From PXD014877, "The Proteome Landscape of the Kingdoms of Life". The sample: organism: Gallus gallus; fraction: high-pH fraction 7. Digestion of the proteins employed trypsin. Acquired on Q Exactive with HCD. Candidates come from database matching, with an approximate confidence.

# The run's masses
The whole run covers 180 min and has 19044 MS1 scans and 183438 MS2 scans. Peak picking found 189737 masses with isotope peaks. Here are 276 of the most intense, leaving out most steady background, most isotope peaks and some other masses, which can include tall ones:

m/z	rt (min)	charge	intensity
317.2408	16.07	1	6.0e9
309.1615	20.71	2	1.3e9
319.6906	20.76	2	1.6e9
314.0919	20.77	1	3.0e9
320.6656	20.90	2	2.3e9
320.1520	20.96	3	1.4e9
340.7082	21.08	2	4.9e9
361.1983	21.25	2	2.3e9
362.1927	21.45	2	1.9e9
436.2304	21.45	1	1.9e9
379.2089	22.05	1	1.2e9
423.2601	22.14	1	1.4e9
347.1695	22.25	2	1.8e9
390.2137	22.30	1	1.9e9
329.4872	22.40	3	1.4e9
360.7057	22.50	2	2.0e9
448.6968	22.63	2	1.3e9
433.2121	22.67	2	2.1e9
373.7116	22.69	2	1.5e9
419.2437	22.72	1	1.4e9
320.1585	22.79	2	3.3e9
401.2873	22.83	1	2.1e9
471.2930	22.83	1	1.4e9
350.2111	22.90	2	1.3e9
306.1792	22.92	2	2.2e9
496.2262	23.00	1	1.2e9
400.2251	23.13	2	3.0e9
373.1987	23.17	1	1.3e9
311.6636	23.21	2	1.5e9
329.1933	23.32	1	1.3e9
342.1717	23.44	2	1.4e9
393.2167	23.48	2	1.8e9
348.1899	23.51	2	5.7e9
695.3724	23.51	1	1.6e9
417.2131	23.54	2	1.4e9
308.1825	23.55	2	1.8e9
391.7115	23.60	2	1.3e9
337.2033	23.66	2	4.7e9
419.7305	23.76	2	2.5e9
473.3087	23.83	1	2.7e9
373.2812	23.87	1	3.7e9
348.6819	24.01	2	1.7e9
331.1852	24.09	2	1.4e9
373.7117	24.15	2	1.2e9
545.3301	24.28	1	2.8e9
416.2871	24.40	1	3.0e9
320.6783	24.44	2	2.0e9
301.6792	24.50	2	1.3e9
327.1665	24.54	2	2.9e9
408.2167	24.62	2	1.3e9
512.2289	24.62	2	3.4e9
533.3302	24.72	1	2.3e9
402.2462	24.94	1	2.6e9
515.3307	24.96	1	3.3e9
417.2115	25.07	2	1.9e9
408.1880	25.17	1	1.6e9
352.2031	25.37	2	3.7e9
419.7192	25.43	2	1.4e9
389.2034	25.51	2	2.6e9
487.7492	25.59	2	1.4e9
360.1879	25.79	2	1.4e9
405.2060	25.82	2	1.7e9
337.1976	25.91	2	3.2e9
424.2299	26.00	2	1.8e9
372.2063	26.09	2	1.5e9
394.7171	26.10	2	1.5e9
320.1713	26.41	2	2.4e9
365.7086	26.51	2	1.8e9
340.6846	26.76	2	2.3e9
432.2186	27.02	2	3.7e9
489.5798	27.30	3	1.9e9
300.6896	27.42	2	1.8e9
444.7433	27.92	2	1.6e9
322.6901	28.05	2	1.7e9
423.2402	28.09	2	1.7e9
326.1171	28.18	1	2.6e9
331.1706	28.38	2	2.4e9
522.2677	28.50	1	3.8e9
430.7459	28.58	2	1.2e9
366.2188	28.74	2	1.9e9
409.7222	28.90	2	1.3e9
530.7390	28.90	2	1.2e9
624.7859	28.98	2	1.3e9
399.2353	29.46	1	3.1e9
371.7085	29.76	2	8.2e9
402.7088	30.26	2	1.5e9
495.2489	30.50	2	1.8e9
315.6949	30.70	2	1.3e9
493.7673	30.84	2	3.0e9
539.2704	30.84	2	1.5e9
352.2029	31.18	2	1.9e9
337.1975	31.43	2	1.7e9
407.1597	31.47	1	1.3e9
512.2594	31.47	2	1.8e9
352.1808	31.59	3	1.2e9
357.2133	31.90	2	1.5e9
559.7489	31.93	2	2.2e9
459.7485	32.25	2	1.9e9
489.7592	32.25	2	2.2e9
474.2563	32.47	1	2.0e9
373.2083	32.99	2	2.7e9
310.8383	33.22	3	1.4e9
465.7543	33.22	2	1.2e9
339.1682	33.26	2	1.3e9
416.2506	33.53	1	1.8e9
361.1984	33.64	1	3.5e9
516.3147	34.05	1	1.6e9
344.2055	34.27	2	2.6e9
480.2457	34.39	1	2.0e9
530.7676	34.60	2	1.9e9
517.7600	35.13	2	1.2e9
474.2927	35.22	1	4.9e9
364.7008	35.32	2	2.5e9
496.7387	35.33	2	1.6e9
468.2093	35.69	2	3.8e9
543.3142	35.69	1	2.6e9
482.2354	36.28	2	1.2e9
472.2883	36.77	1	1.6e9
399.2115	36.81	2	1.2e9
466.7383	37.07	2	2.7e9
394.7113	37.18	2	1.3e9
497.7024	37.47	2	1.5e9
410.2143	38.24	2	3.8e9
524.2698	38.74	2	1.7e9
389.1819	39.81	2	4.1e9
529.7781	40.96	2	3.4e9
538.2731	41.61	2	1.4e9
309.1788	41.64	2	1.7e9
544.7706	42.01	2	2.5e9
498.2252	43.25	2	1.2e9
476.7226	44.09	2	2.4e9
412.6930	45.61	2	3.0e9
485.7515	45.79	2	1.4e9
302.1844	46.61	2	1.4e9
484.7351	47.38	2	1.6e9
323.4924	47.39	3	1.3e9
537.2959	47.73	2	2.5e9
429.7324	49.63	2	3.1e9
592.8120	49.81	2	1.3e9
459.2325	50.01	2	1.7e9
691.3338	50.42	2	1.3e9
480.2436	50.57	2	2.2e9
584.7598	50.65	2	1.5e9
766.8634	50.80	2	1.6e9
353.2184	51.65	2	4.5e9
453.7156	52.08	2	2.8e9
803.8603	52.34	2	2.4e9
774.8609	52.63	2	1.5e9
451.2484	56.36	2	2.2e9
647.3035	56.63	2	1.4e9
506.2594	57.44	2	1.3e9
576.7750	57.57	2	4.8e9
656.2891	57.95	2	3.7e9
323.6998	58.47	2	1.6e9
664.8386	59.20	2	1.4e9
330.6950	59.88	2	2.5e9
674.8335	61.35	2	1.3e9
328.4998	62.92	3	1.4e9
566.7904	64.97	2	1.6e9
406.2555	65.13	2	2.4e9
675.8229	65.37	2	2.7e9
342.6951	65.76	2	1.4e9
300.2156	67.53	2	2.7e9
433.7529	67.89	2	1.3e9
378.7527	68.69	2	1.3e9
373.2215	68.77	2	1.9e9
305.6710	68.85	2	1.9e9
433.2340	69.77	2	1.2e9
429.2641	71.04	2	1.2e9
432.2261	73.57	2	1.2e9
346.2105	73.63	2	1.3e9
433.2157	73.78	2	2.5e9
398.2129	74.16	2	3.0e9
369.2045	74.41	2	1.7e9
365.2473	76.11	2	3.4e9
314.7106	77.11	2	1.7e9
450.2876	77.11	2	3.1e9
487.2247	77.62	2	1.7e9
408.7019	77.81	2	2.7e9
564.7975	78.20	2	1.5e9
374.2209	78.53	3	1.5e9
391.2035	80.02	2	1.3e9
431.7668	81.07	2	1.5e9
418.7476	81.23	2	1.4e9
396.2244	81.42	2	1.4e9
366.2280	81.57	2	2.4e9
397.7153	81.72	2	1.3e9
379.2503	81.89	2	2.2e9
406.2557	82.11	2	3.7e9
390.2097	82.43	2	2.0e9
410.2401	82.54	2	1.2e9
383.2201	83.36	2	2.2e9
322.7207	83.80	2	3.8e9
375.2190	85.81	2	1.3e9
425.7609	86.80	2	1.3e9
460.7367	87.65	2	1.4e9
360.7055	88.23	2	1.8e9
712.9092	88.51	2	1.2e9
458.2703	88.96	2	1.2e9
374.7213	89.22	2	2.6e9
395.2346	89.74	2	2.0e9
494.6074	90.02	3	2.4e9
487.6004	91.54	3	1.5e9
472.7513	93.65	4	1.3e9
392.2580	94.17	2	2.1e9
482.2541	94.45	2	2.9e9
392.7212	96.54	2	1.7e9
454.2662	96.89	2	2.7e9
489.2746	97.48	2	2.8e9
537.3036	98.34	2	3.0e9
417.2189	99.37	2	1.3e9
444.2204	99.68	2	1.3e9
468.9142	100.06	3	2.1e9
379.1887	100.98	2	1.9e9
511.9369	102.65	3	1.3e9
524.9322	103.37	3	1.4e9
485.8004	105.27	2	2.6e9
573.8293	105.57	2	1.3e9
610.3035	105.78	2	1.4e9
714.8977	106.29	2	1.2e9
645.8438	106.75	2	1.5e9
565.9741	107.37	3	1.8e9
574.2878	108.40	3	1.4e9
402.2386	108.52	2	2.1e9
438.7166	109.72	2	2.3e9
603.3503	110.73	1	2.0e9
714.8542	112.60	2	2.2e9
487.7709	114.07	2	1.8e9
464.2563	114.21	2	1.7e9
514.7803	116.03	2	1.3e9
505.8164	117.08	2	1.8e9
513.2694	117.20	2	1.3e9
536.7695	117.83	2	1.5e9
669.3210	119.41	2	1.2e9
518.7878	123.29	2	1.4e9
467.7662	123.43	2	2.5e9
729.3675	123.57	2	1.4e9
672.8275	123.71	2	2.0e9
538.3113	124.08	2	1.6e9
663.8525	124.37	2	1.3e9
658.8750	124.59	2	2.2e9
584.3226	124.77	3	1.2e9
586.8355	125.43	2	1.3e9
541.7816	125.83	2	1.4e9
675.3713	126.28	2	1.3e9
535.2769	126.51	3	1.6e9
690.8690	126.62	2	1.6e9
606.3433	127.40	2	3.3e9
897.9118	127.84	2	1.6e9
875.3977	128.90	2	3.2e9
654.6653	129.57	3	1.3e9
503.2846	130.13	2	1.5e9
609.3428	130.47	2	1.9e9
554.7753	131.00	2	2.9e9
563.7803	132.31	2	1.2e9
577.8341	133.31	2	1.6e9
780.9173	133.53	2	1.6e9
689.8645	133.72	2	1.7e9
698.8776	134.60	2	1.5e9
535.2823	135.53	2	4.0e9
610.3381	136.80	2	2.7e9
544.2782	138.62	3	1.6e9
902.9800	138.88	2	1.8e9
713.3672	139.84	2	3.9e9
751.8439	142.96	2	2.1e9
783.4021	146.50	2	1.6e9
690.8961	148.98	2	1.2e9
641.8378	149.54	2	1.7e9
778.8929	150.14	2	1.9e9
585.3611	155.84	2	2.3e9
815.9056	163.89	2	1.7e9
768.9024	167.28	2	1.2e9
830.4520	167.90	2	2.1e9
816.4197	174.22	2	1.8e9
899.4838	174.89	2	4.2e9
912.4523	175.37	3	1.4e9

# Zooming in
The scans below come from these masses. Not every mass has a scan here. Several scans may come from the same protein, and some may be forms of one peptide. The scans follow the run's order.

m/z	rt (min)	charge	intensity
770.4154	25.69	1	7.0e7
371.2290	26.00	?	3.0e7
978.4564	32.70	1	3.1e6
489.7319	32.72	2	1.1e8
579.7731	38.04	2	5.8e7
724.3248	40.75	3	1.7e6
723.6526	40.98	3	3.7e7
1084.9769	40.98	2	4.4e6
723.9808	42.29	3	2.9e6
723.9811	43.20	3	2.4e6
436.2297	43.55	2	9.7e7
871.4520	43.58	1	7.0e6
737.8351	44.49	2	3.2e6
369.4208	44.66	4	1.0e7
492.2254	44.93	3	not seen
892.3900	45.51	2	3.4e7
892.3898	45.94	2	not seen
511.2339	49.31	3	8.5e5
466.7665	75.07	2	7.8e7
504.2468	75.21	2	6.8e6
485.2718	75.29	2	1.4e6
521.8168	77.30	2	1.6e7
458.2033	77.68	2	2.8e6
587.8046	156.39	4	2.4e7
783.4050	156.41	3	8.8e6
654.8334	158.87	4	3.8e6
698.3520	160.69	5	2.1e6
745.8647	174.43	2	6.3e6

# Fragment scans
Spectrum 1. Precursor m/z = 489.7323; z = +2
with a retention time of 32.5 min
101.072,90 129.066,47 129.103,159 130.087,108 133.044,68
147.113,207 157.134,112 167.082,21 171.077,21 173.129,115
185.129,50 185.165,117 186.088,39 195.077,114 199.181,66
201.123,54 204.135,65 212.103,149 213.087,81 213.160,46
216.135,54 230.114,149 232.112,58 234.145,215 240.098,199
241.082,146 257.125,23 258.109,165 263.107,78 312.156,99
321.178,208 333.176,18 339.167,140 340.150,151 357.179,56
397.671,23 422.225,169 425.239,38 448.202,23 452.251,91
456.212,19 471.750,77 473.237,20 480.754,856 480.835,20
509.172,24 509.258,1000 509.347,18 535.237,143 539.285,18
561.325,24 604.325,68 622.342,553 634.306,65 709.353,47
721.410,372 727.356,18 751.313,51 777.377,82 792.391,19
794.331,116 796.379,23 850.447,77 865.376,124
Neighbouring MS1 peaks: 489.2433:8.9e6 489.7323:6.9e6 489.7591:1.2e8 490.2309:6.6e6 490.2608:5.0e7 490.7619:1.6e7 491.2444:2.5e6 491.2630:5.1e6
Assignment: LAC[+57.0215]VSDEGK, 90%
Source protein: DIS3 homolog, exosome endoribonuclease and 3'-5' exoribonuclease (DIS3, A0A8V0X405)
Fragment assignments:
* 147.11 = y1
* 204.14 = y2
* 333.18 = y3
* 448.20 = y4
* 535.24 = y5
* 634.31 = y6
* 794.33 = y7
* 397.67 = y7^2
* 865.38 = y8
* 185.13 = b2
* 129.10 = y1-H2O
* 130.09 = y1-NH3
* 157.13 = a2
* 133.04 = C(cam) immonium
Probable second peptide in the scan: QEVISTSSK/2 at m/z 489.76, with y2 234.15, b2 258.11, y3 321.18, b3 357.18, y4 422.23, y5 509.26, y6 622.34, y7 721.41, y8 850.45

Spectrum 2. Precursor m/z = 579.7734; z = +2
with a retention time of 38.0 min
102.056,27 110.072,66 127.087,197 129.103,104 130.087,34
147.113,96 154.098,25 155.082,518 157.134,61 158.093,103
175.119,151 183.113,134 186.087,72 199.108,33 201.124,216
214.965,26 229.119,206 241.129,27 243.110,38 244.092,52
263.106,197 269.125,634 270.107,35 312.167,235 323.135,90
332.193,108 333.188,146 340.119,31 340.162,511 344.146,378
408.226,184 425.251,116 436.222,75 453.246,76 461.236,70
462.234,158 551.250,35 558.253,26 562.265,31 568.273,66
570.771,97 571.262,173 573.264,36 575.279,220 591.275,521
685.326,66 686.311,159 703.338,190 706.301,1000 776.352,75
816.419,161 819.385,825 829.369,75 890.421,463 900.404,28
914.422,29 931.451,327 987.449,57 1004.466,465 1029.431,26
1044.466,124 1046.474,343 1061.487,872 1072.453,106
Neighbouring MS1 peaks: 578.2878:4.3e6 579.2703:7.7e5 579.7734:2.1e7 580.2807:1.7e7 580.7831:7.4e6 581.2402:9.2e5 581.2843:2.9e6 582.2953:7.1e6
Assignment: PGNALDEESAR, 99%
Source protein: DIS3 homolog, exosome endoribonuclease and 3'-5' exoribonuclease (DIS3, A0A8V0X405)
Fragment assignments:
* 175.12 = y1
* 333.19 = y3
* 462.23 = y4
* 591.28 = y5
* 706.30 = y6
* 819.39 = y7
* 890.42 = y8
* 1004.47 = y9
* 1061.49 = y10
* 155.08 = b2
* 269.13 = b3
* 340.16 = b4
* 453.25 = b5
* 568.27 = b6
* 158.09 = y1-NH3
* 573.26 = y5-H2O
* 1044.47 = y10-NH3
* 323.14 = b4-NH3
* 436.22 = b5-NH3
* 551.25 = b6-NH3
* 127.09 = a2
* 241.13 = a3
* 312.17 = a4
* 425.25 = a5
* 570.77 = precursor-H2O^2
* 571.26 = precursor-NH3^2
* 186.09 = int. NA
* 201.12 = int. LD-CO
* 229.12 = int. LD
* 243.11 = int. GNA
* 102.06 = E immonium

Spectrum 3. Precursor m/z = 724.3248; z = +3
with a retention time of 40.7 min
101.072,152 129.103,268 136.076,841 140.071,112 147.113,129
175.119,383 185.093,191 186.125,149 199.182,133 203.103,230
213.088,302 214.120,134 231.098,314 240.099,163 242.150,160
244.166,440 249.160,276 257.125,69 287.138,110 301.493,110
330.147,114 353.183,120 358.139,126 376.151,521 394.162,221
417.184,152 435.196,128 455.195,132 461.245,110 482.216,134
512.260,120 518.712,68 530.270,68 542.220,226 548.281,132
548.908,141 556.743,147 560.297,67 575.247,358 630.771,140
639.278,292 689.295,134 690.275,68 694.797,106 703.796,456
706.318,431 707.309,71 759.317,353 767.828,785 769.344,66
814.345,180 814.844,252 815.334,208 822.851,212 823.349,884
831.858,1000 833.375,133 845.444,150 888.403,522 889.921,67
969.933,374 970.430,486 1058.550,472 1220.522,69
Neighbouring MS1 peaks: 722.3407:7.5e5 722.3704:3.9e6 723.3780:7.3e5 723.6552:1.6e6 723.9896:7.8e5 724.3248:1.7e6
Assignment: ETYIQQEQGESSNDRNDR selected as M+2, 99%
Source protein: DIS3 homolog, exosome endoribonuclease and 3'-5' exoribonuclease (DIS3, A0A8V0X405)
Fragment assignments:
* 175.12 = y1
* 560.30 = y4
* 482.22 = y8^2
* 575.25 = y10^2
* 639.28 = y11^2
* 703.80 = y12^2
* 767.83 = y13^2
* 831.86 = y14^2
* 888.40 = y15^2
* 969.93 = y16^2
* 231.10 = b2
* 394.16 = b3
* 630.77 = y11-NH3^2
* 694.80 = y12-H2O^2
* 759.32 = y13-NH3^2
* 822.85 = y14-H2O^2
* 823.35 = y14-NH3^2
* 213.09 = b2-H2O
* 376.15 = b3-H2O
* 203.10 = a2
* 242.15 = int. IQ
* 257.13 = int. QQ
* 101.07 = Q immonium
* 136.08 = Y immonium
* 970.43 = y16^2 isotope

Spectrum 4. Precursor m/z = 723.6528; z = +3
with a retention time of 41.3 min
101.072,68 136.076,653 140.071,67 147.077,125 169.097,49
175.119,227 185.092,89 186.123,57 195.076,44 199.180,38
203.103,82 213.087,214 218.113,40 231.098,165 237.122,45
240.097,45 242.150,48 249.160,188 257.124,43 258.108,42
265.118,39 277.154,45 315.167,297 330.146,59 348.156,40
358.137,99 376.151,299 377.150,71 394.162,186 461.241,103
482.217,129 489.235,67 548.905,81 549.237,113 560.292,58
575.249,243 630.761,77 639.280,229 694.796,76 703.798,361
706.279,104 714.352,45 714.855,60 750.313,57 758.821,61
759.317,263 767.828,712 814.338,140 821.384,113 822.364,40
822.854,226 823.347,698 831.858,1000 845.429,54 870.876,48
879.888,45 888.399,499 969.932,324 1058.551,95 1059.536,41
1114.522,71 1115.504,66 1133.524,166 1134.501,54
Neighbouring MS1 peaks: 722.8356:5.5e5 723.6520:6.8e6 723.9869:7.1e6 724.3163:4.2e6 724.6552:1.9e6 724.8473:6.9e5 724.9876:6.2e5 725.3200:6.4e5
Assignment: ETYIQQEQGESSNDRNDR, 99%
Source protein: DIS3 homolog, exosome endoribonuclease and 3'-5' exoribonuclease (DIS3, A0A8V0X405)
Fragment assignments:
* 175.12 = y1
* 560.29 = y4
* 482.22 = y8^2
* 575.25 = y10^2
* 639.28 = y11^2
* 703.80 = y12^2
* 767.83 = y13^2
* 831.86 = y14^2
* 888.40 = y15^2
* 969.93 = y16^2
* 231.10 = b2
* 394.16 = b3
* 630.76 = y11-NH3^2
* 694.80 = y12-H2O^2
* 758.82 = y13-H2O^2
* 759.32 = y13-NH3^2
* 822.85 = y14-H2O^2
* 823.35 = y14-NH3^2
* 879.89 = y15-NH3^2
* 213.09 = b2-H2O
* 376.15 = b3-H2O
* 489.24 = b4-H2O
* 203.10 = a2
* 237.12 = int. TY-CO
* 240.10 = int. QE-H2O
* 242.15 = int. IQ
* 249.16 = int. YI-CO
* 257.12 = int. QQ
* 258.11 = int. QE
* 265.12 = int. TY
* 277.15 = int. YI
* 101.07 = Q immonium
* 136.08 = Y immonium

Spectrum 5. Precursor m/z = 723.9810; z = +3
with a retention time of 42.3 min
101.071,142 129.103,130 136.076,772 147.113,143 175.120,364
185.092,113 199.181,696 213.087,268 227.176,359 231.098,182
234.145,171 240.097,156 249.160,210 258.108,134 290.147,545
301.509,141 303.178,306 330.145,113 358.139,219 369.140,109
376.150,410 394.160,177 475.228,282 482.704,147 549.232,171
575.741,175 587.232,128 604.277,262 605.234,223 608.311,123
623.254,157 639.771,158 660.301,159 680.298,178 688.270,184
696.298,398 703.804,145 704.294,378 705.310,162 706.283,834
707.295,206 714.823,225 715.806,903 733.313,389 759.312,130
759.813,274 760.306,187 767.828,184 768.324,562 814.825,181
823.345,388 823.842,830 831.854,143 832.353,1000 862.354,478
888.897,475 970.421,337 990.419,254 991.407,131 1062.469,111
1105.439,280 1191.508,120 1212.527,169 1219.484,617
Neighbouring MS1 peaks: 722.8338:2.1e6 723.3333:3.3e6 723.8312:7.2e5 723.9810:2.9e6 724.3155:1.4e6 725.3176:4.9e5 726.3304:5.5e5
Against scan 4, the neutral mass is about 0.98 Da heavier. Recurring here: that scan's b2, b3 and y1. Moved by the same mass, divided by the ion's charge: that scan's y8^2 to 482.70, y10^2 to 575.74, y11^2 to 639.77, y12^2 to 704.29, y13^2 to 768.32.
Assignment: ETYIQQEQGESSNDRN[+0.9840]DR, 95%
Source protein: DIS3 homolog, exosome endoribonuclease and 3'-5' exoribonuclease (DIS3, A0A8V0X405)
Fragment assignments:
* 175.12 = y1
* 290.15 = y2
* 482.70 = y8^2
* 575.74 = y10^2
* 639.77 = y11^2
* 704.29 = y12^2
* 768.32 = y13^2
* 832.35 = y14^2
* 888.90 = y15^2
* 970.42 = y16^2
* 231.10 = b2
* 394.16 = b3
* 330.15 = y5-NH3^2
* 759.31 = y13-H2O^2
* 759.81 = y13-NH3^2
* 823.35 = y14-H2O^2
* 823.84 = y14-NH3^2
* 213.09 = b2-H2O
* 376.15 = b3-H2O
* 240.10 = int. QE-H2O
* 258.11 = int. QE
* 101.07 = Q immonium
* 136.08 = Y immonium

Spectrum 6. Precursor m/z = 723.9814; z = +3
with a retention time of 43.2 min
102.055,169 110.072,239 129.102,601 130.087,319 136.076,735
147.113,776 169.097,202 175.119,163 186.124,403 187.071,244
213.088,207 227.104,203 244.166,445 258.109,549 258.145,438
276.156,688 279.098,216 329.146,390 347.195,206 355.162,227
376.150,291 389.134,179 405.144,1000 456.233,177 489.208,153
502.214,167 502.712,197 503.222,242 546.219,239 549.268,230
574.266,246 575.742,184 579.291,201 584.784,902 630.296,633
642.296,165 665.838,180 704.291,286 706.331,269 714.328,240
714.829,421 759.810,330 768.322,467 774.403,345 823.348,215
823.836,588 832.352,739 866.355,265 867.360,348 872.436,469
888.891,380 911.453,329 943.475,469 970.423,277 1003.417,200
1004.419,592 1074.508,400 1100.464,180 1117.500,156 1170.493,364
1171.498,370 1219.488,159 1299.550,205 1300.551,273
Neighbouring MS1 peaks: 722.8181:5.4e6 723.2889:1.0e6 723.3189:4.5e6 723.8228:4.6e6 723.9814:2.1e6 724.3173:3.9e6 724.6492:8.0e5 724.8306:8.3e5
The same precursor as scan 5. A modification may sit on another residue here, which would move the fragments between the two sites. Recurring here: scan 5's y1, y10^2, y12^2, y13^2, y14^2, y15^2 and y16^2.
Assignment: ETYIQQEQGESSN[+0.9840]DRNDR, 50%; ETYIQQEQGESSNDRN[+0.9840]DR, 25%; another sequence or form, 25%
The site of the modification is ambiguous.
Source protein: DIS3 homolog, exosome endoribonuclease and 3'-5' exoribonuclease (DIS3, A0A8V0X405), if the peptide is right
Fragment assignments for the first candidate:
* 175.12 = y1
* 575.74 = y10^2
* 704.29 = y12^2
* 768.32 = y13^2
* 832.35 = y14^2
* 888.89 = y15^2
* 970.42 = y16^2
* 759.81 = y13-NH3^2
* 823.35 = y14-H2O^2
* 823.84 = y14-NH3^2
* 213.09 = b2-H2O
* 376.15 = b3-H2O
* 102.06 = a1
* 136.08 = Y immonium

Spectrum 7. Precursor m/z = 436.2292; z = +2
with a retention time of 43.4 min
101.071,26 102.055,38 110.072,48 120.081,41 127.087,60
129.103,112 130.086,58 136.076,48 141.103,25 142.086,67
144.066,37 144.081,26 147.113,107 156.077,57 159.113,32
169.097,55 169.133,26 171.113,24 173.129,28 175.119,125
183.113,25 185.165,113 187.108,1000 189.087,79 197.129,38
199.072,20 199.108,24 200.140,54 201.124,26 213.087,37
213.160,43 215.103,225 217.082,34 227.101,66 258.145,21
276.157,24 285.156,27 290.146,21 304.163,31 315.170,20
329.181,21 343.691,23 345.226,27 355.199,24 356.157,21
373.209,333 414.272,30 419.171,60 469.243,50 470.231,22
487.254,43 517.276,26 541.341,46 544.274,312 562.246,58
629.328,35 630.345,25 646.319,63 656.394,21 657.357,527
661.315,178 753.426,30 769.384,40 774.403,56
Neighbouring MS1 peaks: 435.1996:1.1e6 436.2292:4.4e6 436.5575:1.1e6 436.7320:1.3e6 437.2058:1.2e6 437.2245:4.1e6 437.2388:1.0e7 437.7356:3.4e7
Assignment: DVIGNPEK, 95%
Source protein: DIS3 homolog, exosome endoribonuclease and 3'-5' exoribonuclease (DIS3, A0A8V0X405)
Fragment assignments:
* 147.11 = y1
* 276.16 = y2
* 373.21 = y3
* 487.25 = y4
* 544.27 = y5
* 657.36 = y6
* 329.18 = y6^2
* 215.10 = b2
* 129.10 = y1-H2O
* 130.09 = y1-NH3
* 258.15 = y2-H2O
* 355.20 = y3-H2O
* 469.24 = y4-H2O
* 187.11 = a2
* 171.11 = int. IG
* 185.17 = int. VI-CO
* 199.11 = int. PE-CO
* 213.16 = int. VI
* 227.10 = int. PE
* 285.16 = int. IGN
* 102.06 = E immonium

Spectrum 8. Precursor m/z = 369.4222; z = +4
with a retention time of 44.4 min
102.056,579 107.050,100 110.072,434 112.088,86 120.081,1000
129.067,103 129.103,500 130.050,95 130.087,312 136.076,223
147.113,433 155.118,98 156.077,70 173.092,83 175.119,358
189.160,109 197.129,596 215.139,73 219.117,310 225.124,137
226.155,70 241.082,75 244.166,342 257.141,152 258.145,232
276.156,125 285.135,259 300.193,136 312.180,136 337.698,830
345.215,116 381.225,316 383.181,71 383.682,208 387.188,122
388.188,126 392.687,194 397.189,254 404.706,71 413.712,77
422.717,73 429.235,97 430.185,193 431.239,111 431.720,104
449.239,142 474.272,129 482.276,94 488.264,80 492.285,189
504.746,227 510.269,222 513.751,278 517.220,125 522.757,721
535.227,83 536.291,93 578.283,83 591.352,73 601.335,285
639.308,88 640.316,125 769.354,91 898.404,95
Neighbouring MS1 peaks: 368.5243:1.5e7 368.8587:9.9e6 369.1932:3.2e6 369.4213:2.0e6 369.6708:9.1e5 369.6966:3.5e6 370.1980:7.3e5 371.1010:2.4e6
Assignment: HFYSFTNEHHR, 99%
Source protein: DIS3 homolog, exosome endoribonuclease and 3'-5' exoribonuclease (DIS3, A0A8V0X405)
Fragment assignments:
* 175.12 = y1
* 312.18 = y2
* 449.24 = y3
* 225.12 = y3^2
* 578.28 = y4
* 397.19 = y6^2
* 285.14 = b2
* 535.23 = b4
* 388.19 = y6-H2O^2
* 430.19 = b3-H2O
* 517.22 = b4-H2O
* 257.14 = a2
* 102.06 = E immonium
* 110.07 = H immonium
* 112.09 = R-NH3 immonium
* 120.08 = F immonium
* 136.08 = Y immonium

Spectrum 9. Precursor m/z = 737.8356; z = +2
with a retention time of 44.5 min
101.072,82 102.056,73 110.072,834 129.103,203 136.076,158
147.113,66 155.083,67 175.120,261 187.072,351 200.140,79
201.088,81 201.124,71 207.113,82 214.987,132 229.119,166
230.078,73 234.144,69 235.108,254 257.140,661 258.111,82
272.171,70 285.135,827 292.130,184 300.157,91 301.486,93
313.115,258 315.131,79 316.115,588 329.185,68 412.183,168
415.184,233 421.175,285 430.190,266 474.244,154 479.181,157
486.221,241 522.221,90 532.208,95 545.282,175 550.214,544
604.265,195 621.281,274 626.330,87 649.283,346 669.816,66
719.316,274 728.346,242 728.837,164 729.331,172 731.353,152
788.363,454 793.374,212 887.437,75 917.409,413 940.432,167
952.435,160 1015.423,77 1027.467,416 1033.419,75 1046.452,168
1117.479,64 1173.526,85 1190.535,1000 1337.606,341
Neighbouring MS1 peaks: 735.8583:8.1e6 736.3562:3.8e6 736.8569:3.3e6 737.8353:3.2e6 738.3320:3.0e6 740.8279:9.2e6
Assignment: HFYSFTNEHHR, 99%
Source protein: DIS3 homolog, exosome endoribonuclease and 3'-5' exoribonuclease (DIS3, A0A8V0X405)
Fragment assignments:
* 175.12 = y1
* 793.37 = y6
* 940.43 = y7
* 1027.47 = y8
* 1190.54 = y9
* 1337.61 = y10
* 285.14 = b2
* 430.19 = b3-H2O
* 257.14 = a2
* 728.84 = precursor-H2O^2
* 729.33 = precursor-NH3^2
* 102.06 = E immonium
* 110.07 = H immonium
* 136.08 = Y immonium

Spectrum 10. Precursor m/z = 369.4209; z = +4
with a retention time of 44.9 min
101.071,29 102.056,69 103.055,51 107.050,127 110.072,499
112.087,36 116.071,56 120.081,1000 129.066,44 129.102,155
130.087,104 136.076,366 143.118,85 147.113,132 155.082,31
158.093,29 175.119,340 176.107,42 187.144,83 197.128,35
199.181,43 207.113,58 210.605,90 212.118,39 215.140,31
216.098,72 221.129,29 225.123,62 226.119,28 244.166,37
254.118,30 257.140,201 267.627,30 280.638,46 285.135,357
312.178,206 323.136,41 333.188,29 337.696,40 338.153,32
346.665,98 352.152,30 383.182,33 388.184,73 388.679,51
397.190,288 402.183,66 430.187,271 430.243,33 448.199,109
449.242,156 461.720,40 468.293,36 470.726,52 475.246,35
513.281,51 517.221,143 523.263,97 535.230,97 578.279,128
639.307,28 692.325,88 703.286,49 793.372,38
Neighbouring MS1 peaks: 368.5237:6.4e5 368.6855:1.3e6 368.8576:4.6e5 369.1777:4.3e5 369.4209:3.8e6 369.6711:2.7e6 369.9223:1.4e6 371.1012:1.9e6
The same neutral mass as scan 9, in a different charge state and at about the same time. Shared peaks include scan 9's b2, y1 and y6.
Assignment: HFYSFTNEHHR, 99%
Source protein: DIS3 homolog, exosome endoribonuclease and 3'-5' exoribonuclease (DIS3, A0A8V0X405)
Fragment assignments:
* 175.12 = y1
* 312.18 = y2
* 449.24 = y3
* 225.12 = y3^2
* 578.28 = y4
* 692.33 = y5
* 346.67 = y5^2
* 793.37 = y6
* 397.19 = y6^2
* 470.73 = y7^2
* 285.14 = b2
* 448.20 = b3
* 535.23 = b4
* 158.09 = y1-NH3
* 280.64 = y4-H2O^2
* 338.15 = y5-NH3^2
* 388.18 = y6-H2O^2
* 388.68 = y6-NH3^2
* 461.72 = y7-H2O^2
* 430.19 = b3-H2O
* 517.22 = b4-H2O
* 257.14 = a2
* 216.10 = int. TN
* 102.06 = E immonium
* 110.07 = H immonium
* 112.09 = R-NH3 immonium
* 120.08 = F immonium
* 136.08 = Y immonium

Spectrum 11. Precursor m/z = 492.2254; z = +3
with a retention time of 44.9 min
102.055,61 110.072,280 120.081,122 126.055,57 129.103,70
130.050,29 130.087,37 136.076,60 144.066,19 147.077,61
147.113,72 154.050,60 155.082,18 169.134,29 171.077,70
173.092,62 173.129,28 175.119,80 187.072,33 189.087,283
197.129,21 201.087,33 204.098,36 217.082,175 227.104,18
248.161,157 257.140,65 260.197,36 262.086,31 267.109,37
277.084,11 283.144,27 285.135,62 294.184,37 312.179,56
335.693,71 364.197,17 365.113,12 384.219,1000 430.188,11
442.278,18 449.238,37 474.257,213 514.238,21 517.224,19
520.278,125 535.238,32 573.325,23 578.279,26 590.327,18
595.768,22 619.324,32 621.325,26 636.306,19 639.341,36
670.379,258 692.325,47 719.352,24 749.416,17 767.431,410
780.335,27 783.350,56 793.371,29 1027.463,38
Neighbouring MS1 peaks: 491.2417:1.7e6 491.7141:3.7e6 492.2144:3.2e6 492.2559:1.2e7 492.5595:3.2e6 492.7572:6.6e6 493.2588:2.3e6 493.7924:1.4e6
Same neutral mass as scan 10, in a different charge state and at about the same time. Shared peaks include that scan's b2, b4, y1, y2, y3, y4, y5 and y6.
Assignment: HFYSFTNEHHR, 99%
Source protein: DIS3 homolog, exosome endoribonuclease and 3'-5' exoribonuclease (DIS3, A0A8V0X405)
Fragment assignments:
* 175.12 = y1
* 312.18 = y2
* 449.24 = y3
* 578.28 = y4
* 692.33 = y5
* 793.37 = y6
* 1027.46 = y8
* 514.24 = y8^2
* 595.77 = y9^2
* 285.14 = b2
* 535.24 = b4
* 783.35 = b6
* 430.19 = b3-H2O
* 517.22 = b4-H2O
* 257.14 = a2
* 102.06 = E immonium
* 110.07 = H immonium
* 120.08 = F immonium
* 136.08 = Y immonium

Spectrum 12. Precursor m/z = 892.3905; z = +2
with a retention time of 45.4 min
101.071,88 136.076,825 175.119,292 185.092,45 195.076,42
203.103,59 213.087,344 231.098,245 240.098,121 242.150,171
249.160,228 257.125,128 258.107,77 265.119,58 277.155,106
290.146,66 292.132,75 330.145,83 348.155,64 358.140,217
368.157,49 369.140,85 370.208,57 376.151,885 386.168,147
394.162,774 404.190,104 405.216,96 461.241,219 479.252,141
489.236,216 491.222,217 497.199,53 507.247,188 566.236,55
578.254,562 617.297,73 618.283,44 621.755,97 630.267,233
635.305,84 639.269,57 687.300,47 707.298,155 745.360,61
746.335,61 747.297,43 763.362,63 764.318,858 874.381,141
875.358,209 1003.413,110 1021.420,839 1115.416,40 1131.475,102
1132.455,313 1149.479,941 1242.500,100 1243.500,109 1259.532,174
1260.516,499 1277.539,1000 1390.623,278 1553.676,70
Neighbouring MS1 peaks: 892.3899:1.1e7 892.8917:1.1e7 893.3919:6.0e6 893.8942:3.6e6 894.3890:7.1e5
Against scan 4, the neutral mass is about 385.17 Da lighter. Recurring here: that scan's b2, b3 and y1. Shifted by that mass, divided by the ion's charge: scan 4's y14^2 to 639.27 (y11^2 here).
Assignment: ETYIQQEQGESSNDR, 99%
Source protein: DIS3 homolog, exosome endoribonuclease and 3'-5' exoribonuclease (DIS3, A0A8V0X405)
Fragment assignments:
* 175.12 = y1
* 290.15 = y2
* 404.19 = y3
* 491.22 = y4
* 578.25 = y5
* 707.30 = y6
* 764.32 = y7
* 1021.42 = y9
* 1149.48 = y10
* 1277.54 = y11
* 639.27 = y11^2
* 1390.62 = y12
* 1553.68 = y13
* 231.10 = b2
* 394.16 = b3
* 507.25 = b4
* 635.31 = b5
* 763.36 = b6
* 747.30 = y7-NH3
* 875.36 = y8-NH3
* 1003.41 = y9-H2O
* 1131.48 = y10-H2O
* 1132.46 = y10-NH3
* 566.24 = y10-H2O^2
* 1259.53 = y11-H2O
* 1260.52 = y11-NH3
* 630.27 = y11-H2O^2
* 687.30 = y12-NH3^2
* 213.09 = b2-H2O
* 376.15 = b3-H2O
* 489.24 = b4-H2O
* 617.30 = b5-H2O
* 618.28 = b5-NH3
* 745.36 = b6-H2O
* 746.34 = b6-NH3
* 203.10 = a2
* 479.25 = a4
* 240.10 = int. QE-H2O
* 242.15 = int. IQ
* 249.16 = int. YI-CO
* 257.13 = int. QQ
* 258.11 = int. QE
* 265.12 = int. TY
* 277.16 = int. YI
* 368.16 = int. QQE-H2O
* 370.21 = int. IQQ
* 386.17 = int. QQE
* 405.22 = int. YIQ
* 101.07 = Q immonium
* 136.08 = Y immonium

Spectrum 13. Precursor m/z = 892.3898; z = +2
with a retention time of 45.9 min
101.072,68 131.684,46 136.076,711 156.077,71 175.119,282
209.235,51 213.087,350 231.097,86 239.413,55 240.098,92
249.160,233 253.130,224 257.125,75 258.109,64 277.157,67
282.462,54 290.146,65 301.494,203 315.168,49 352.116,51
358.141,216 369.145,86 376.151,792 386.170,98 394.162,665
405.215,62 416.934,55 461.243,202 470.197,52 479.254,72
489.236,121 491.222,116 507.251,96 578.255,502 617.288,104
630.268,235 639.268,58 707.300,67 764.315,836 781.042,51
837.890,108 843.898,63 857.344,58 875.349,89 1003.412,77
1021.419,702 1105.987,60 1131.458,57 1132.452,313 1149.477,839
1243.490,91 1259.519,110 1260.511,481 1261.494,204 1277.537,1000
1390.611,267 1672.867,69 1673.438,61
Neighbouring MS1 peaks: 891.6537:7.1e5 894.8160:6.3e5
The same precursor as scan 12. The peaks in common include scan 12's y5, y6, y7, y9, y10, y11, y11^2 and y12.
Assignment: ETYIQQEQGESSNDR, 99%
Source protein: DIS3 homolog, exosome endoribonuclease and 3'-5' exoribonuclease (DIS3, A0A8V0X405)
Fragment assignments:
* 175.12 = y1
* 290.15 = y2
* 491.22 = y4
* 578.26 = y5
* 707.30 = y6
* 764.32 = y7
* 1021.42 = y9
* 1149.48 = y10
* 1277.54 = y11
* 639.27 = y11^2
* 1390.61 = y12
* 231.10 = b2
* 394.16 = b3
* 507.25 = b4
* 875.35 = y8-NH3
* 1003.41 = y9-H2O
* 1131.46 = y10-H2O
* 1132.45 = y10-NH3
* 1259.52 = y11-H2O
* 1260.51 = y11-NH3
* 630.27 = y11-H2O^2
* 213.09 = b2-H2O
* 376.15 = b3-H2O
* 489.24 = b4-H2O
* 617.29 = b5-H2O
* 479.25 = a4
* 240.10 = int. QE-H2O
* 249.16 = int. YI-CO
* 257.13 = int. QQ
* 258.11 = int. QE
* 277.16 = int. YI
* 386.17 = int. QQE
* 405.22 = int. YIQ
* 101.07 = Q immonium
* 136.08 = Y immonium

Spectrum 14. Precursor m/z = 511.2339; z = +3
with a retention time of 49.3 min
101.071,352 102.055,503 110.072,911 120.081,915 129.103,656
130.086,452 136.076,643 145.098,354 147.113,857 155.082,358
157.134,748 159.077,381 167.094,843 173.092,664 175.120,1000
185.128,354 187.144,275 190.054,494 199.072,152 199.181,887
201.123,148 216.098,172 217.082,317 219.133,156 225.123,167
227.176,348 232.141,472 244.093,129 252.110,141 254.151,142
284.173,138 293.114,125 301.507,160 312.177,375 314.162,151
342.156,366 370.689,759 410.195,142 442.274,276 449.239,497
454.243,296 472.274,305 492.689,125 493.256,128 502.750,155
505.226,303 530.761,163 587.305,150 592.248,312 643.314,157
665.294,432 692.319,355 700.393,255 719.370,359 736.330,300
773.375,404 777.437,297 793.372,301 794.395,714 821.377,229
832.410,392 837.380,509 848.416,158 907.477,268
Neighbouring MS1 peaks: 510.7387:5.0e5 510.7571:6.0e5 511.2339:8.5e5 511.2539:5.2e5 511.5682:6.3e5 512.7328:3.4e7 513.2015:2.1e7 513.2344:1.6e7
Against scan 8, the neutral mass is about 57.02 Da heavier. Recurring here: that scan's y1, y2, y3 and y3^2. Shifted by that mass: that scan's b2 to 342.16, b4 to 592.25.
Assignment: H[+57.0215]FYSFTNEHHR, 65%; [+57.0215]-HFYSFTNEHHR, 5%; another sequence or form, 30%
The site of the modification is ambiguous.
Source protein: DIS3 homolog, exosome endoribonuclease and 3'-5' exoribonuclease (DIS3, A0A8V0X405), if the peptide is right
Fragment assignments for the first candidate:
* 175.12 = y1
* 312.18 = y2
* 449.24 = y3
* 225.12 = y3^2
* 692.32 = y5
* 793.37 = y6
* 342.16 = b2
* 505.23 = b3
* 592.25 = b4
* 167.09 = a1
* 314.16 = a2
* 102.06 = E immonium
* 110.07 = H immonium
* 120.08 = F immonium
* 136.08 = Y immonium

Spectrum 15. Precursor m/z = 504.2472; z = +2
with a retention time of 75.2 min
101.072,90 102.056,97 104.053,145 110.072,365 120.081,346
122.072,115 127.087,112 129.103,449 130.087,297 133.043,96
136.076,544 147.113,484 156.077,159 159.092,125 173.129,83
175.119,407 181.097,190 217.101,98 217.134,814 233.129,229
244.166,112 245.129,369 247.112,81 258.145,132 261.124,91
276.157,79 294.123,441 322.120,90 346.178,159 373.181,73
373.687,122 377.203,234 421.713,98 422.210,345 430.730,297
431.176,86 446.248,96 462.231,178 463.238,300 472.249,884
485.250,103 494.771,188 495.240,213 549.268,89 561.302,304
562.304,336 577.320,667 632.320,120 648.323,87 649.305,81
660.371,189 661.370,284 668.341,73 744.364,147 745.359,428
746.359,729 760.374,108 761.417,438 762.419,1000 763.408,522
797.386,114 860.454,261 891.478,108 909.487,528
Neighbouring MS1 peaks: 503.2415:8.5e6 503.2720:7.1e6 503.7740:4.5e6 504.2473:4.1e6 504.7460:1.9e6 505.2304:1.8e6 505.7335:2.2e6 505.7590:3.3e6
Assignment: M[+15.9949]PWSITEK, 99%
Source protein: DIS3 homolog, exosome endoribonuclease and 3'-5' exoribonuclease (DIS3, A0A8V0X405)
Fragment assignments:
* 147.11 = y1
* 276.16 = y2
* 377.20 = y3
* 577.32 = y5
* 860.45 = y7
* 430.73 = y7^2
* 431.18 = b3
* 129.10 = y1-H2O
* 130.09 = y1-NH3
* 258.15 = y2-H2O
* 373.69 = y6-NH3^2
* 181.10 = b2-CH4SO
* 668.34 = b6-CH4SO
* 797.39 = b7-CH4SO
* 217.10 = a2
* 472.25 = precursor-CH4SO^2
* 495.24 = precursor-H2O^2
* 102.06 = E immonium
* 104.05 = M immonium
* 159.09 = W immonium

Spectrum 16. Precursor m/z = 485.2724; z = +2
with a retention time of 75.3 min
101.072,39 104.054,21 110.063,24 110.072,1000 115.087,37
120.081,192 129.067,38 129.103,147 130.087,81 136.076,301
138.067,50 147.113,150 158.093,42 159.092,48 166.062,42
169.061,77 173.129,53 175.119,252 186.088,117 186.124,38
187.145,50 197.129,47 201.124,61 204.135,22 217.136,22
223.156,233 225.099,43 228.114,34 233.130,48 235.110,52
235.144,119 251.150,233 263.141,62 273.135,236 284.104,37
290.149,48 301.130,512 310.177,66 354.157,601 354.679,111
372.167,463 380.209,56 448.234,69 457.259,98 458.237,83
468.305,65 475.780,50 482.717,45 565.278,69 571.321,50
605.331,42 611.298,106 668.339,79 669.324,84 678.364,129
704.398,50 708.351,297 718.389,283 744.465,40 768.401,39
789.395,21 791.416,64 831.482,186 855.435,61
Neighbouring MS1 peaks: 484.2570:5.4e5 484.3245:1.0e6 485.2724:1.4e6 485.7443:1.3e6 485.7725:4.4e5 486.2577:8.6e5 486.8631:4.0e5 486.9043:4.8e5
Assignment: HLFIPADR selected as M+1, 99%
Source protein: DIS3 homolog, exosome endoribonuclease and 3'-5' exoribonuclease (DIS3, A0A8V0X405)
Fragment assignments:
* 175.12 = y1
* 290.15 = y2
* 458.24 = y4
* 571.32 = y5
* 718.39 = y6
* 831.48 = y7
* 251.15 = b2
* 158.09 = y1-NH3
* 380.21 = b3-H2O
* 223.16 = a2
* 110.07 = H immonium
* 120.08 = F immonium

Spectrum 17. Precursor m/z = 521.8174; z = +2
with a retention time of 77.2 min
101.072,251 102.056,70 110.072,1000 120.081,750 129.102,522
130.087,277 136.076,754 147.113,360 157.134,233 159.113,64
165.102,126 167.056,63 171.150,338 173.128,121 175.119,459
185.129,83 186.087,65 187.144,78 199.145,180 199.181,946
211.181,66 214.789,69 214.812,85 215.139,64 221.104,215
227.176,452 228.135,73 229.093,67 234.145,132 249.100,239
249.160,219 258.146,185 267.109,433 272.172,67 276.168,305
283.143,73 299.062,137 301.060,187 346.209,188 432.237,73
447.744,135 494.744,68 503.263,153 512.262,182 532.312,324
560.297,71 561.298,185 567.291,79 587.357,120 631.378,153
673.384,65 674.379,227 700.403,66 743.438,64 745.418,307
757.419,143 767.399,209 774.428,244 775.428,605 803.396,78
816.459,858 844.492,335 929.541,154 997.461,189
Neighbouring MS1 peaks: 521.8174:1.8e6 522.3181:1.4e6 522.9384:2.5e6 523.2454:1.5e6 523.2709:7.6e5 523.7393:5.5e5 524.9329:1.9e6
Assignment: LLANVSVAQK, 99%
Source protein: DIS3 homolog, exosome endoribonuclease and 3'-5' exoribonuclease (DIS3, A0A8V0X405)
Fragment assignments:
* 147.11 = y1
* 346.21 = y3
* 532.31 = y5
* 631.38 = y6
* 745.42 = y7
* 816.46 = y8
* 929.54 = y9
* 227.18 = b2
* 129.10 = y1-H2O
* 130.09 = y1-NH3
* 258.15 = y2-NH3
* 199.18 = a2
* 101.07 = Q immonium

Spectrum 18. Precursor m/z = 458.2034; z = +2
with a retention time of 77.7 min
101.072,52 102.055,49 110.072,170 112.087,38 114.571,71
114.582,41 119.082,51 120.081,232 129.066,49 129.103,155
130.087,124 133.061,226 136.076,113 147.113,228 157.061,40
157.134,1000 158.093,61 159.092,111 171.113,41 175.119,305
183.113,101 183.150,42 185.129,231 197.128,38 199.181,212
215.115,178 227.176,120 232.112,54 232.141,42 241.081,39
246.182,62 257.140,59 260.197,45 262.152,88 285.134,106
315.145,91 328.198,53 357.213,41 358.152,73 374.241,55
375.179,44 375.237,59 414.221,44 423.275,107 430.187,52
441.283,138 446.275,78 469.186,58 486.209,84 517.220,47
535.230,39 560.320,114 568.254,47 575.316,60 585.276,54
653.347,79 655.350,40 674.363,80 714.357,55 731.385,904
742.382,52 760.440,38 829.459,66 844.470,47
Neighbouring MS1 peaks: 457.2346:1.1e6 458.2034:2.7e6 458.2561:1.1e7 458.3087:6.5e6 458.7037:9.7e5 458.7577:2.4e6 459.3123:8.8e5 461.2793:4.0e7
Assignment: unidentified

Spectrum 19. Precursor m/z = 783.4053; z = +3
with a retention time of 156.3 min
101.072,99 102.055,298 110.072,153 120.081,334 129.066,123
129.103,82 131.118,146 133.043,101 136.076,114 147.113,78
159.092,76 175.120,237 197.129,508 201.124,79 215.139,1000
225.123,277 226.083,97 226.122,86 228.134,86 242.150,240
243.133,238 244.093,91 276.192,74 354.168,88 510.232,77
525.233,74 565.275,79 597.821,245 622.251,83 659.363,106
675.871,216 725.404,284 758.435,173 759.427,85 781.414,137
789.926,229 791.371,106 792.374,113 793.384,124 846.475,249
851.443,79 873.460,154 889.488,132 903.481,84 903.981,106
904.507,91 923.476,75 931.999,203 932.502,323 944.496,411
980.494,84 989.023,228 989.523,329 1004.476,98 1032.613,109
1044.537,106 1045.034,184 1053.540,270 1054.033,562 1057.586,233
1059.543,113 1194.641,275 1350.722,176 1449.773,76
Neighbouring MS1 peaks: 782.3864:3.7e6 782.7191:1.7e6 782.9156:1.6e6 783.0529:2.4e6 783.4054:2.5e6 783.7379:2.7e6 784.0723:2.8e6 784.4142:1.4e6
Assignment: EIENGNLEVGVHIADVSHFIR, 85%; ELENGNLEVGVHIADVSHFIR, 10%
These differ only by I and L, which have the same mass.
Source protein: DIS3 homolog, exosome endoribonuclease and 3'-5' exoribonuclease (DIS3, A0A8V0X405)
Fragment assignments for the first candidate:
* 175.12 = y1
* 659.36 = y5
* 758.44 = y6
* 873.46 = y7
* 944.50 = y8
* 1057.59 = y9
* 1194.64 = y10
* 597.82 = y10^2
* 1350.72 = y12
* 675.87 = y12^2
* 725.40 = y13^2
* 789.93 = y14^2
* 846.48 = y15^2
* 903.48 = y16^2
* 932.00 = y17^2
* 989.02 = y18^2
* 1053.54 = y19^2
* 243.13 = b2
* 781.41 = y14-NH3^2
* 923.48 = y17-NH3^2
* 980.49 = y18-NH3^2
* 1044.54 = y19-H2O^2
* 1045.03 = y19-NH3^2
* 225.12 = b2-H2O
* 354.17 = b3-H2O
* 525.23 = b5-H2O
* 102.06 = a1
* 215.14 = a2
* 226.08 = int. EN-H2O
* 228.13 = int. NL
* 244.09 = int. EN
* 110.07 = H immonium
* 120.08 = F immonium
* 903.98 = y16^2 isotope
* 932.50 = y17^2 isotope
* 989.52 = y18^2 isotope
* 1054.03 = y19^2 isotope

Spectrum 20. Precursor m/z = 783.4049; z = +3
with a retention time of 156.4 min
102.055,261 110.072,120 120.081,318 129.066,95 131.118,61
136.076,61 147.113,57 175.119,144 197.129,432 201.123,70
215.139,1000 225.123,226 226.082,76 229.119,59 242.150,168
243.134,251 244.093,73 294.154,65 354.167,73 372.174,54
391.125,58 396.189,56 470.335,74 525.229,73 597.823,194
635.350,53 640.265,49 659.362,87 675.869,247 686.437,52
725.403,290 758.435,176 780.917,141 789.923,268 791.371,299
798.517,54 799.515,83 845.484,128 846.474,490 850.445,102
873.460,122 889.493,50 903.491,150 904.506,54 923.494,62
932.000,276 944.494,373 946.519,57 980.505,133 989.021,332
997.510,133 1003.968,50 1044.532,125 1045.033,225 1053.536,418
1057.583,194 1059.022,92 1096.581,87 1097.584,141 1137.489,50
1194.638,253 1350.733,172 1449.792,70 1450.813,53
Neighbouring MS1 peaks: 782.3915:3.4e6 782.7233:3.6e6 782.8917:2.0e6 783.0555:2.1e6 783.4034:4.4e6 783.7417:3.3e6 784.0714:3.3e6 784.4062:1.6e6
Same precursor as scan 19 and at about the same time. Shared peaks include scan 19's y12^2, y13^2, y14^2, y15^2, y16^2, y17^2, y18^2 and y19^2.
Assignment: EIENGNLEVGVHIADVSHFIR, 85%; ELENGNLEVGVHIADVSHFIR, 10%
These differ only by I and L, which have the same mass.
Source protein: DIS3 homolog, exosome endoribonuclease and 3'-5' exoribonuclease (DIS3, A0A8V0X405)
Fragment assignments for the first candidate:
* 175.12 = y1
* 659.36 = y5
* 758.44 = y6
* 873.46 = y7
* 944.49 = y8
* 1057.58 = y9
* 1194.64 = y10
* 597.82 = y10^2
* 1350.73 = y12
* 675.87 = y12^2
* 1449.79 = y13
* 725.40 = y13^2
* 789.92 = y14^2
* 846.47 = y15^2
* 903.49 = y16^2
* 932.00 = y17^2
* 989.02 = y18^2
* 1053.54 = y19^2
* 243.13 = b2
* 372.17 = b3
* 780.92 = y14-H2O^2
* 923.49 = y17-NH3^2
* 980.51 = y18-NH3^2
* 1044.53 = y19-H2O^2
* 1045.03 = y19-NH3^2
* 225.12 = b2-H2O
* 354.17 = b3-H2O
* 525.23 = b5-H2O
* 640.27 = b6-NH3
* 102.06 = a1
* 215.14 = a2
* 201.12 = int. EV-CO
* 226.08 = int. EN-H2O
* 229.12 = int. EV
* 244.09 = int. EN
* 294.15 = int. GVH
* 110.07 = H immonium
* 120.08 = F immonium

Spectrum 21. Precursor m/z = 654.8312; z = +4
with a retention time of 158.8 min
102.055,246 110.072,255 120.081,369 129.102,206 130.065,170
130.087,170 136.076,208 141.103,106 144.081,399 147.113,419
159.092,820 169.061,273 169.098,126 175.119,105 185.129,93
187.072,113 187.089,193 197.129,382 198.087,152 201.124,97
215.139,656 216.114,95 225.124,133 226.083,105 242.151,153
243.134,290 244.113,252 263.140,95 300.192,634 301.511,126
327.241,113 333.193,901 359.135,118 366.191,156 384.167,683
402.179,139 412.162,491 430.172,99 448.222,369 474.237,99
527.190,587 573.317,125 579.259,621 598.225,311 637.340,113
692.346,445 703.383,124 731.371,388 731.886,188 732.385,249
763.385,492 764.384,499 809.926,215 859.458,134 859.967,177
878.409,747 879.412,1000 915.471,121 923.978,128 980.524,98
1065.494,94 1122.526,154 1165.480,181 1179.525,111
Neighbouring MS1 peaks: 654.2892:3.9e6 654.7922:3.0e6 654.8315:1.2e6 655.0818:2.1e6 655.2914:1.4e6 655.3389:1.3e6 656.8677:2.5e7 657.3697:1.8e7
Compared with scan 19, the neutral mass is about 268.10 Da heavier. Recurring here: scan 19's b2. Moved by the same mass, divided by the ion's charge: scan 19's y10^2 to 731.89 (y13^2 here), y12^2 to 809.93 (y15^2 here), y13^2 to 859.46 (y16^2 here), y14^2 to 923.98 (y17^2 here), y15^2 to 980.52 (y18^2 here).
Assignment: EIENGNLEVGVHIADVSHFIRPGN, 80%; ELENGNLEVGVHIADVSHFIRPGN, 10%
These differ only by I and L, which have the same mass.
Source protein: DIS3 homolog, exosome endoribonuclease and 3'-5' exoribonuclease (DIS3, A0A8V0X405)
Fragment assignments for the first candidate:
* 703.38 = y6
* 731.89 = y13^2
* 809.93 = y15^2
* 859.46 = y16^2
* 573.32 = y16^3
* 923.98 = y17^2
* 980.52 = y18^2
* 243.13 = b2
* 915.47 = y17-NH3^2
* 225.12 = b2-H2O
* 102.06 = a1
* 215.14 = a2
* 110.07 = H immonium
* 120.08 = F immonium
* 732.39 = y13^2 isotope
* 859.97 = y16^2 isotope

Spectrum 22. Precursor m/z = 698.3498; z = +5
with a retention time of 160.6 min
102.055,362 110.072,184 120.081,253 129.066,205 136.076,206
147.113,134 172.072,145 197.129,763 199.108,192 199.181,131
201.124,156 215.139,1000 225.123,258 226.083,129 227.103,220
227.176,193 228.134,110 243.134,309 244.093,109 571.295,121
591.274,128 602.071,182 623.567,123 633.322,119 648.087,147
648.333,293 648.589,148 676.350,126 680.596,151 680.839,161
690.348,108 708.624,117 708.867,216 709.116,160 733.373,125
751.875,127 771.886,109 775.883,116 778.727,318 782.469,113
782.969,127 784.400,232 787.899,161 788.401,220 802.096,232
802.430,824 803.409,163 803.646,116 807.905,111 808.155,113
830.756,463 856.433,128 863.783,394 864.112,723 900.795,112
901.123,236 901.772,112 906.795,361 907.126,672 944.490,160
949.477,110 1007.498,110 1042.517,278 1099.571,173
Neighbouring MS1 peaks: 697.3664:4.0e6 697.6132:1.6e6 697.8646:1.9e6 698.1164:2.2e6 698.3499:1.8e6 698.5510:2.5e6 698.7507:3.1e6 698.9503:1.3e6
Assignment: EIENGNLEVGVHIADVSHFIRPGNALDEESAR, 90%
Source protein: DIS3 homolog, exosome endoribonuclease and 3'-5' exoribonuclease (DIS3, A0A8V0X405)
Fragment assignments:
* 591.27 = y5
* 787.90 = y14^2
* 856.43 = y15^2
* 571.30 = y15^3
* 949.48 = y17^2
* 633.32 = y17^3
* 1042.52 = y19^2
* 778.73 = y21^3
* 830.76 = y23^3
* 863.78 = y24^3
* 906.80 = y25^3
* 944.49 = y26^3
* 243.13 = b2
* 225.12 = b2-H2O
* 102.06 = a1
* 215.14 = a2
* 110.07 = H immonium
* 120.08 = F immonium
* 788.40 = y14^2 isotope
* 864.11 = y24^3 isotope
* 907.13 = y25^3 isotope

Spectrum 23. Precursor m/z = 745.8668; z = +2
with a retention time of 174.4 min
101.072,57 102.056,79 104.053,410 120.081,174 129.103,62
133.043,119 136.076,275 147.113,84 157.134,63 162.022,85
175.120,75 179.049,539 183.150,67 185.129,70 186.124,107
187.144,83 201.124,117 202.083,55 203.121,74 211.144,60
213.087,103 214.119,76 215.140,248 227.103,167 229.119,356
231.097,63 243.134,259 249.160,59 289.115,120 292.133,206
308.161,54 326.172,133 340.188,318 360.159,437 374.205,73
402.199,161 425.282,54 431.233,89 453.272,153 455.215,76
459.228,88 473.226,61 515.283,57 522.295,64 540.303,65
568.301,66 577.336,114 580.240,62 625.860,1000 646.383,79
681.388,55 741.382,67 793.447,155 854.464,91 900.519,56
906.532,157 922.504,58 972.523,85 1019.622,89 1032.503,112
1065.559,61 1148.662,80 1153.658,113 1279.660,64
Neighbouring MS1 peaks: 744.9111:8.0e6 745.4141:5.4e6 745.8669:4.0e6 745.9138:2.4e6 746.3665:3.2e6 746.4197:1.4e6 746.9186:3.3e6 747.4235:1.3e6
Assignment: IDMVPELLSSNLC[+57.0215], 99%
Source protein: DIS3 homolog, exosome endoribonuclease and 3'-5' exoribonuclease (DIS3, A0A8V0X405)
Fragment assignments:
* 179.05 = y1
* 292.13 = y2
* 580.24 = y5
* 1032.50 = y9
* 229.12 = b2
* 360.16 = b3
* 459.23 = b4
* 201.12 = a2
* 431.23 = a4
* 289.12 = int. SSN
* 308.16 = int. VPE-H2O
* 326.17 = int. VPE
* 340.19 = int. PEL
* 402.20 = int. LSSN
* 453.27 = int. PELL
* 540.30 = int. PELLS
* 102.06 = E immonium
* 104.05 = M immonium
* 133.04 = C(cam) immonium

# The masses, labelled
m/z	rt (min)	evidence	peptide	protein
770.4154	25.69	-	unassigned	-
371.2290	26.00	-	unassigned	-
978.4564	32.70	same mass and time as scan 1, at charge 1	LAC[+57.0215]VSDEGK	DIS3
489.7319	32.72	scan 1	LAC[+57.0215]VSDEGK	DIS3
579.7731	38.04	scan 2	PGNALDEESAR	DIS3
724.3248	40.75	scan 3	ETYIQQEQGESSNDRNDR selected as M+2	DIS3
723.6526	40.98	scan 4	ETYIQQEQGESSNDRNDR	DIS3
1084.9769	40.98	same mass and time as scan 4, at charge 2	ETYIQQEQGESSNDRNDR	DIS3
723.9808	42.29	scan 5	ETYIQQEQGESSNDRN[+0.9840]DR	DIS3
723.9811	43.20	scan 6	ETYIQQEQGESSN[+0.9840]DRNDR (uncertain)	DIS3, if the peptide is right
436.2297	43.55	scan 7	DVIGNPEK	DIS3
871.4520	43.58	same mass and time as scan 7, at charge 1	DVIGNPEK	DIS3
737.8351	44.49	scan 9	HFYSFTNEHHR	DIS3
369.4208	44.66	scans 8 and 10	HFYSFTNEHHR	DIS3
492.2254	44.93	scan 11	HFYSFTNEHHR	DIS3
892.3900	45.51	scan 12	ETYIQQEQGESSNDR	DIS3
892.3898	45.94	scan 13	ETYIQQEQGESSNDR	DIS3
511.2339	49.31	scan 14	H[+57.0215]FYSFTNEHHR (uncertain)	DIS3, if the peptide is right
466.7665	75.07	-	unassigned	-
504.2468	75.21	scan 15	M[+15.9949]PWSITEK	DIS3
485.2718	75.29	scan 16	HLFIPADR selected as M+1	DIS3
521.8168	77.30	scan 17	LLANVSVAQK	DIS3
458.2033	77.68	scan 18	unassigned	-
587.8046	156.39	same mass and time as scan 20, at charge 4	EIENGNLEVGVHIADVSHFIR	DIS3
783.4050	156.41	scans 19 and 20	EIENGNLEVGVHIADVSHFIR	DIS3
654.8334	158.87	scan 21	EIENGNLEVGVHIADVSHFIRPGN (I or L uncertain)	DIS3
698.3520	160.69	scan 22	EIENGNLEVGVHIADVSHFIRPGNALDEESAR	DIS3
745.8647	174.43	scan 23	IDMVPELLSSNLC[+57.0215]	DIS3

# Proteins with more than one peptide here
- Scans 1, 2, 3, 4, 5, 7, 8, 9, 10, 11, 12, 13, 15, 16, 17, 19, 20, 21, 22 and 23: 13 peptides of DIS3 homolog, exosome endoribonuclease and 3'-5' exoribonuclease (DIS3, A0A8V0X405). These scans cover residues 112-148, 214-222, 336-343, 420-427, 459-490, 502-514 and 633-642 of its 925 residues. Scans 6 and 14 may belong here too.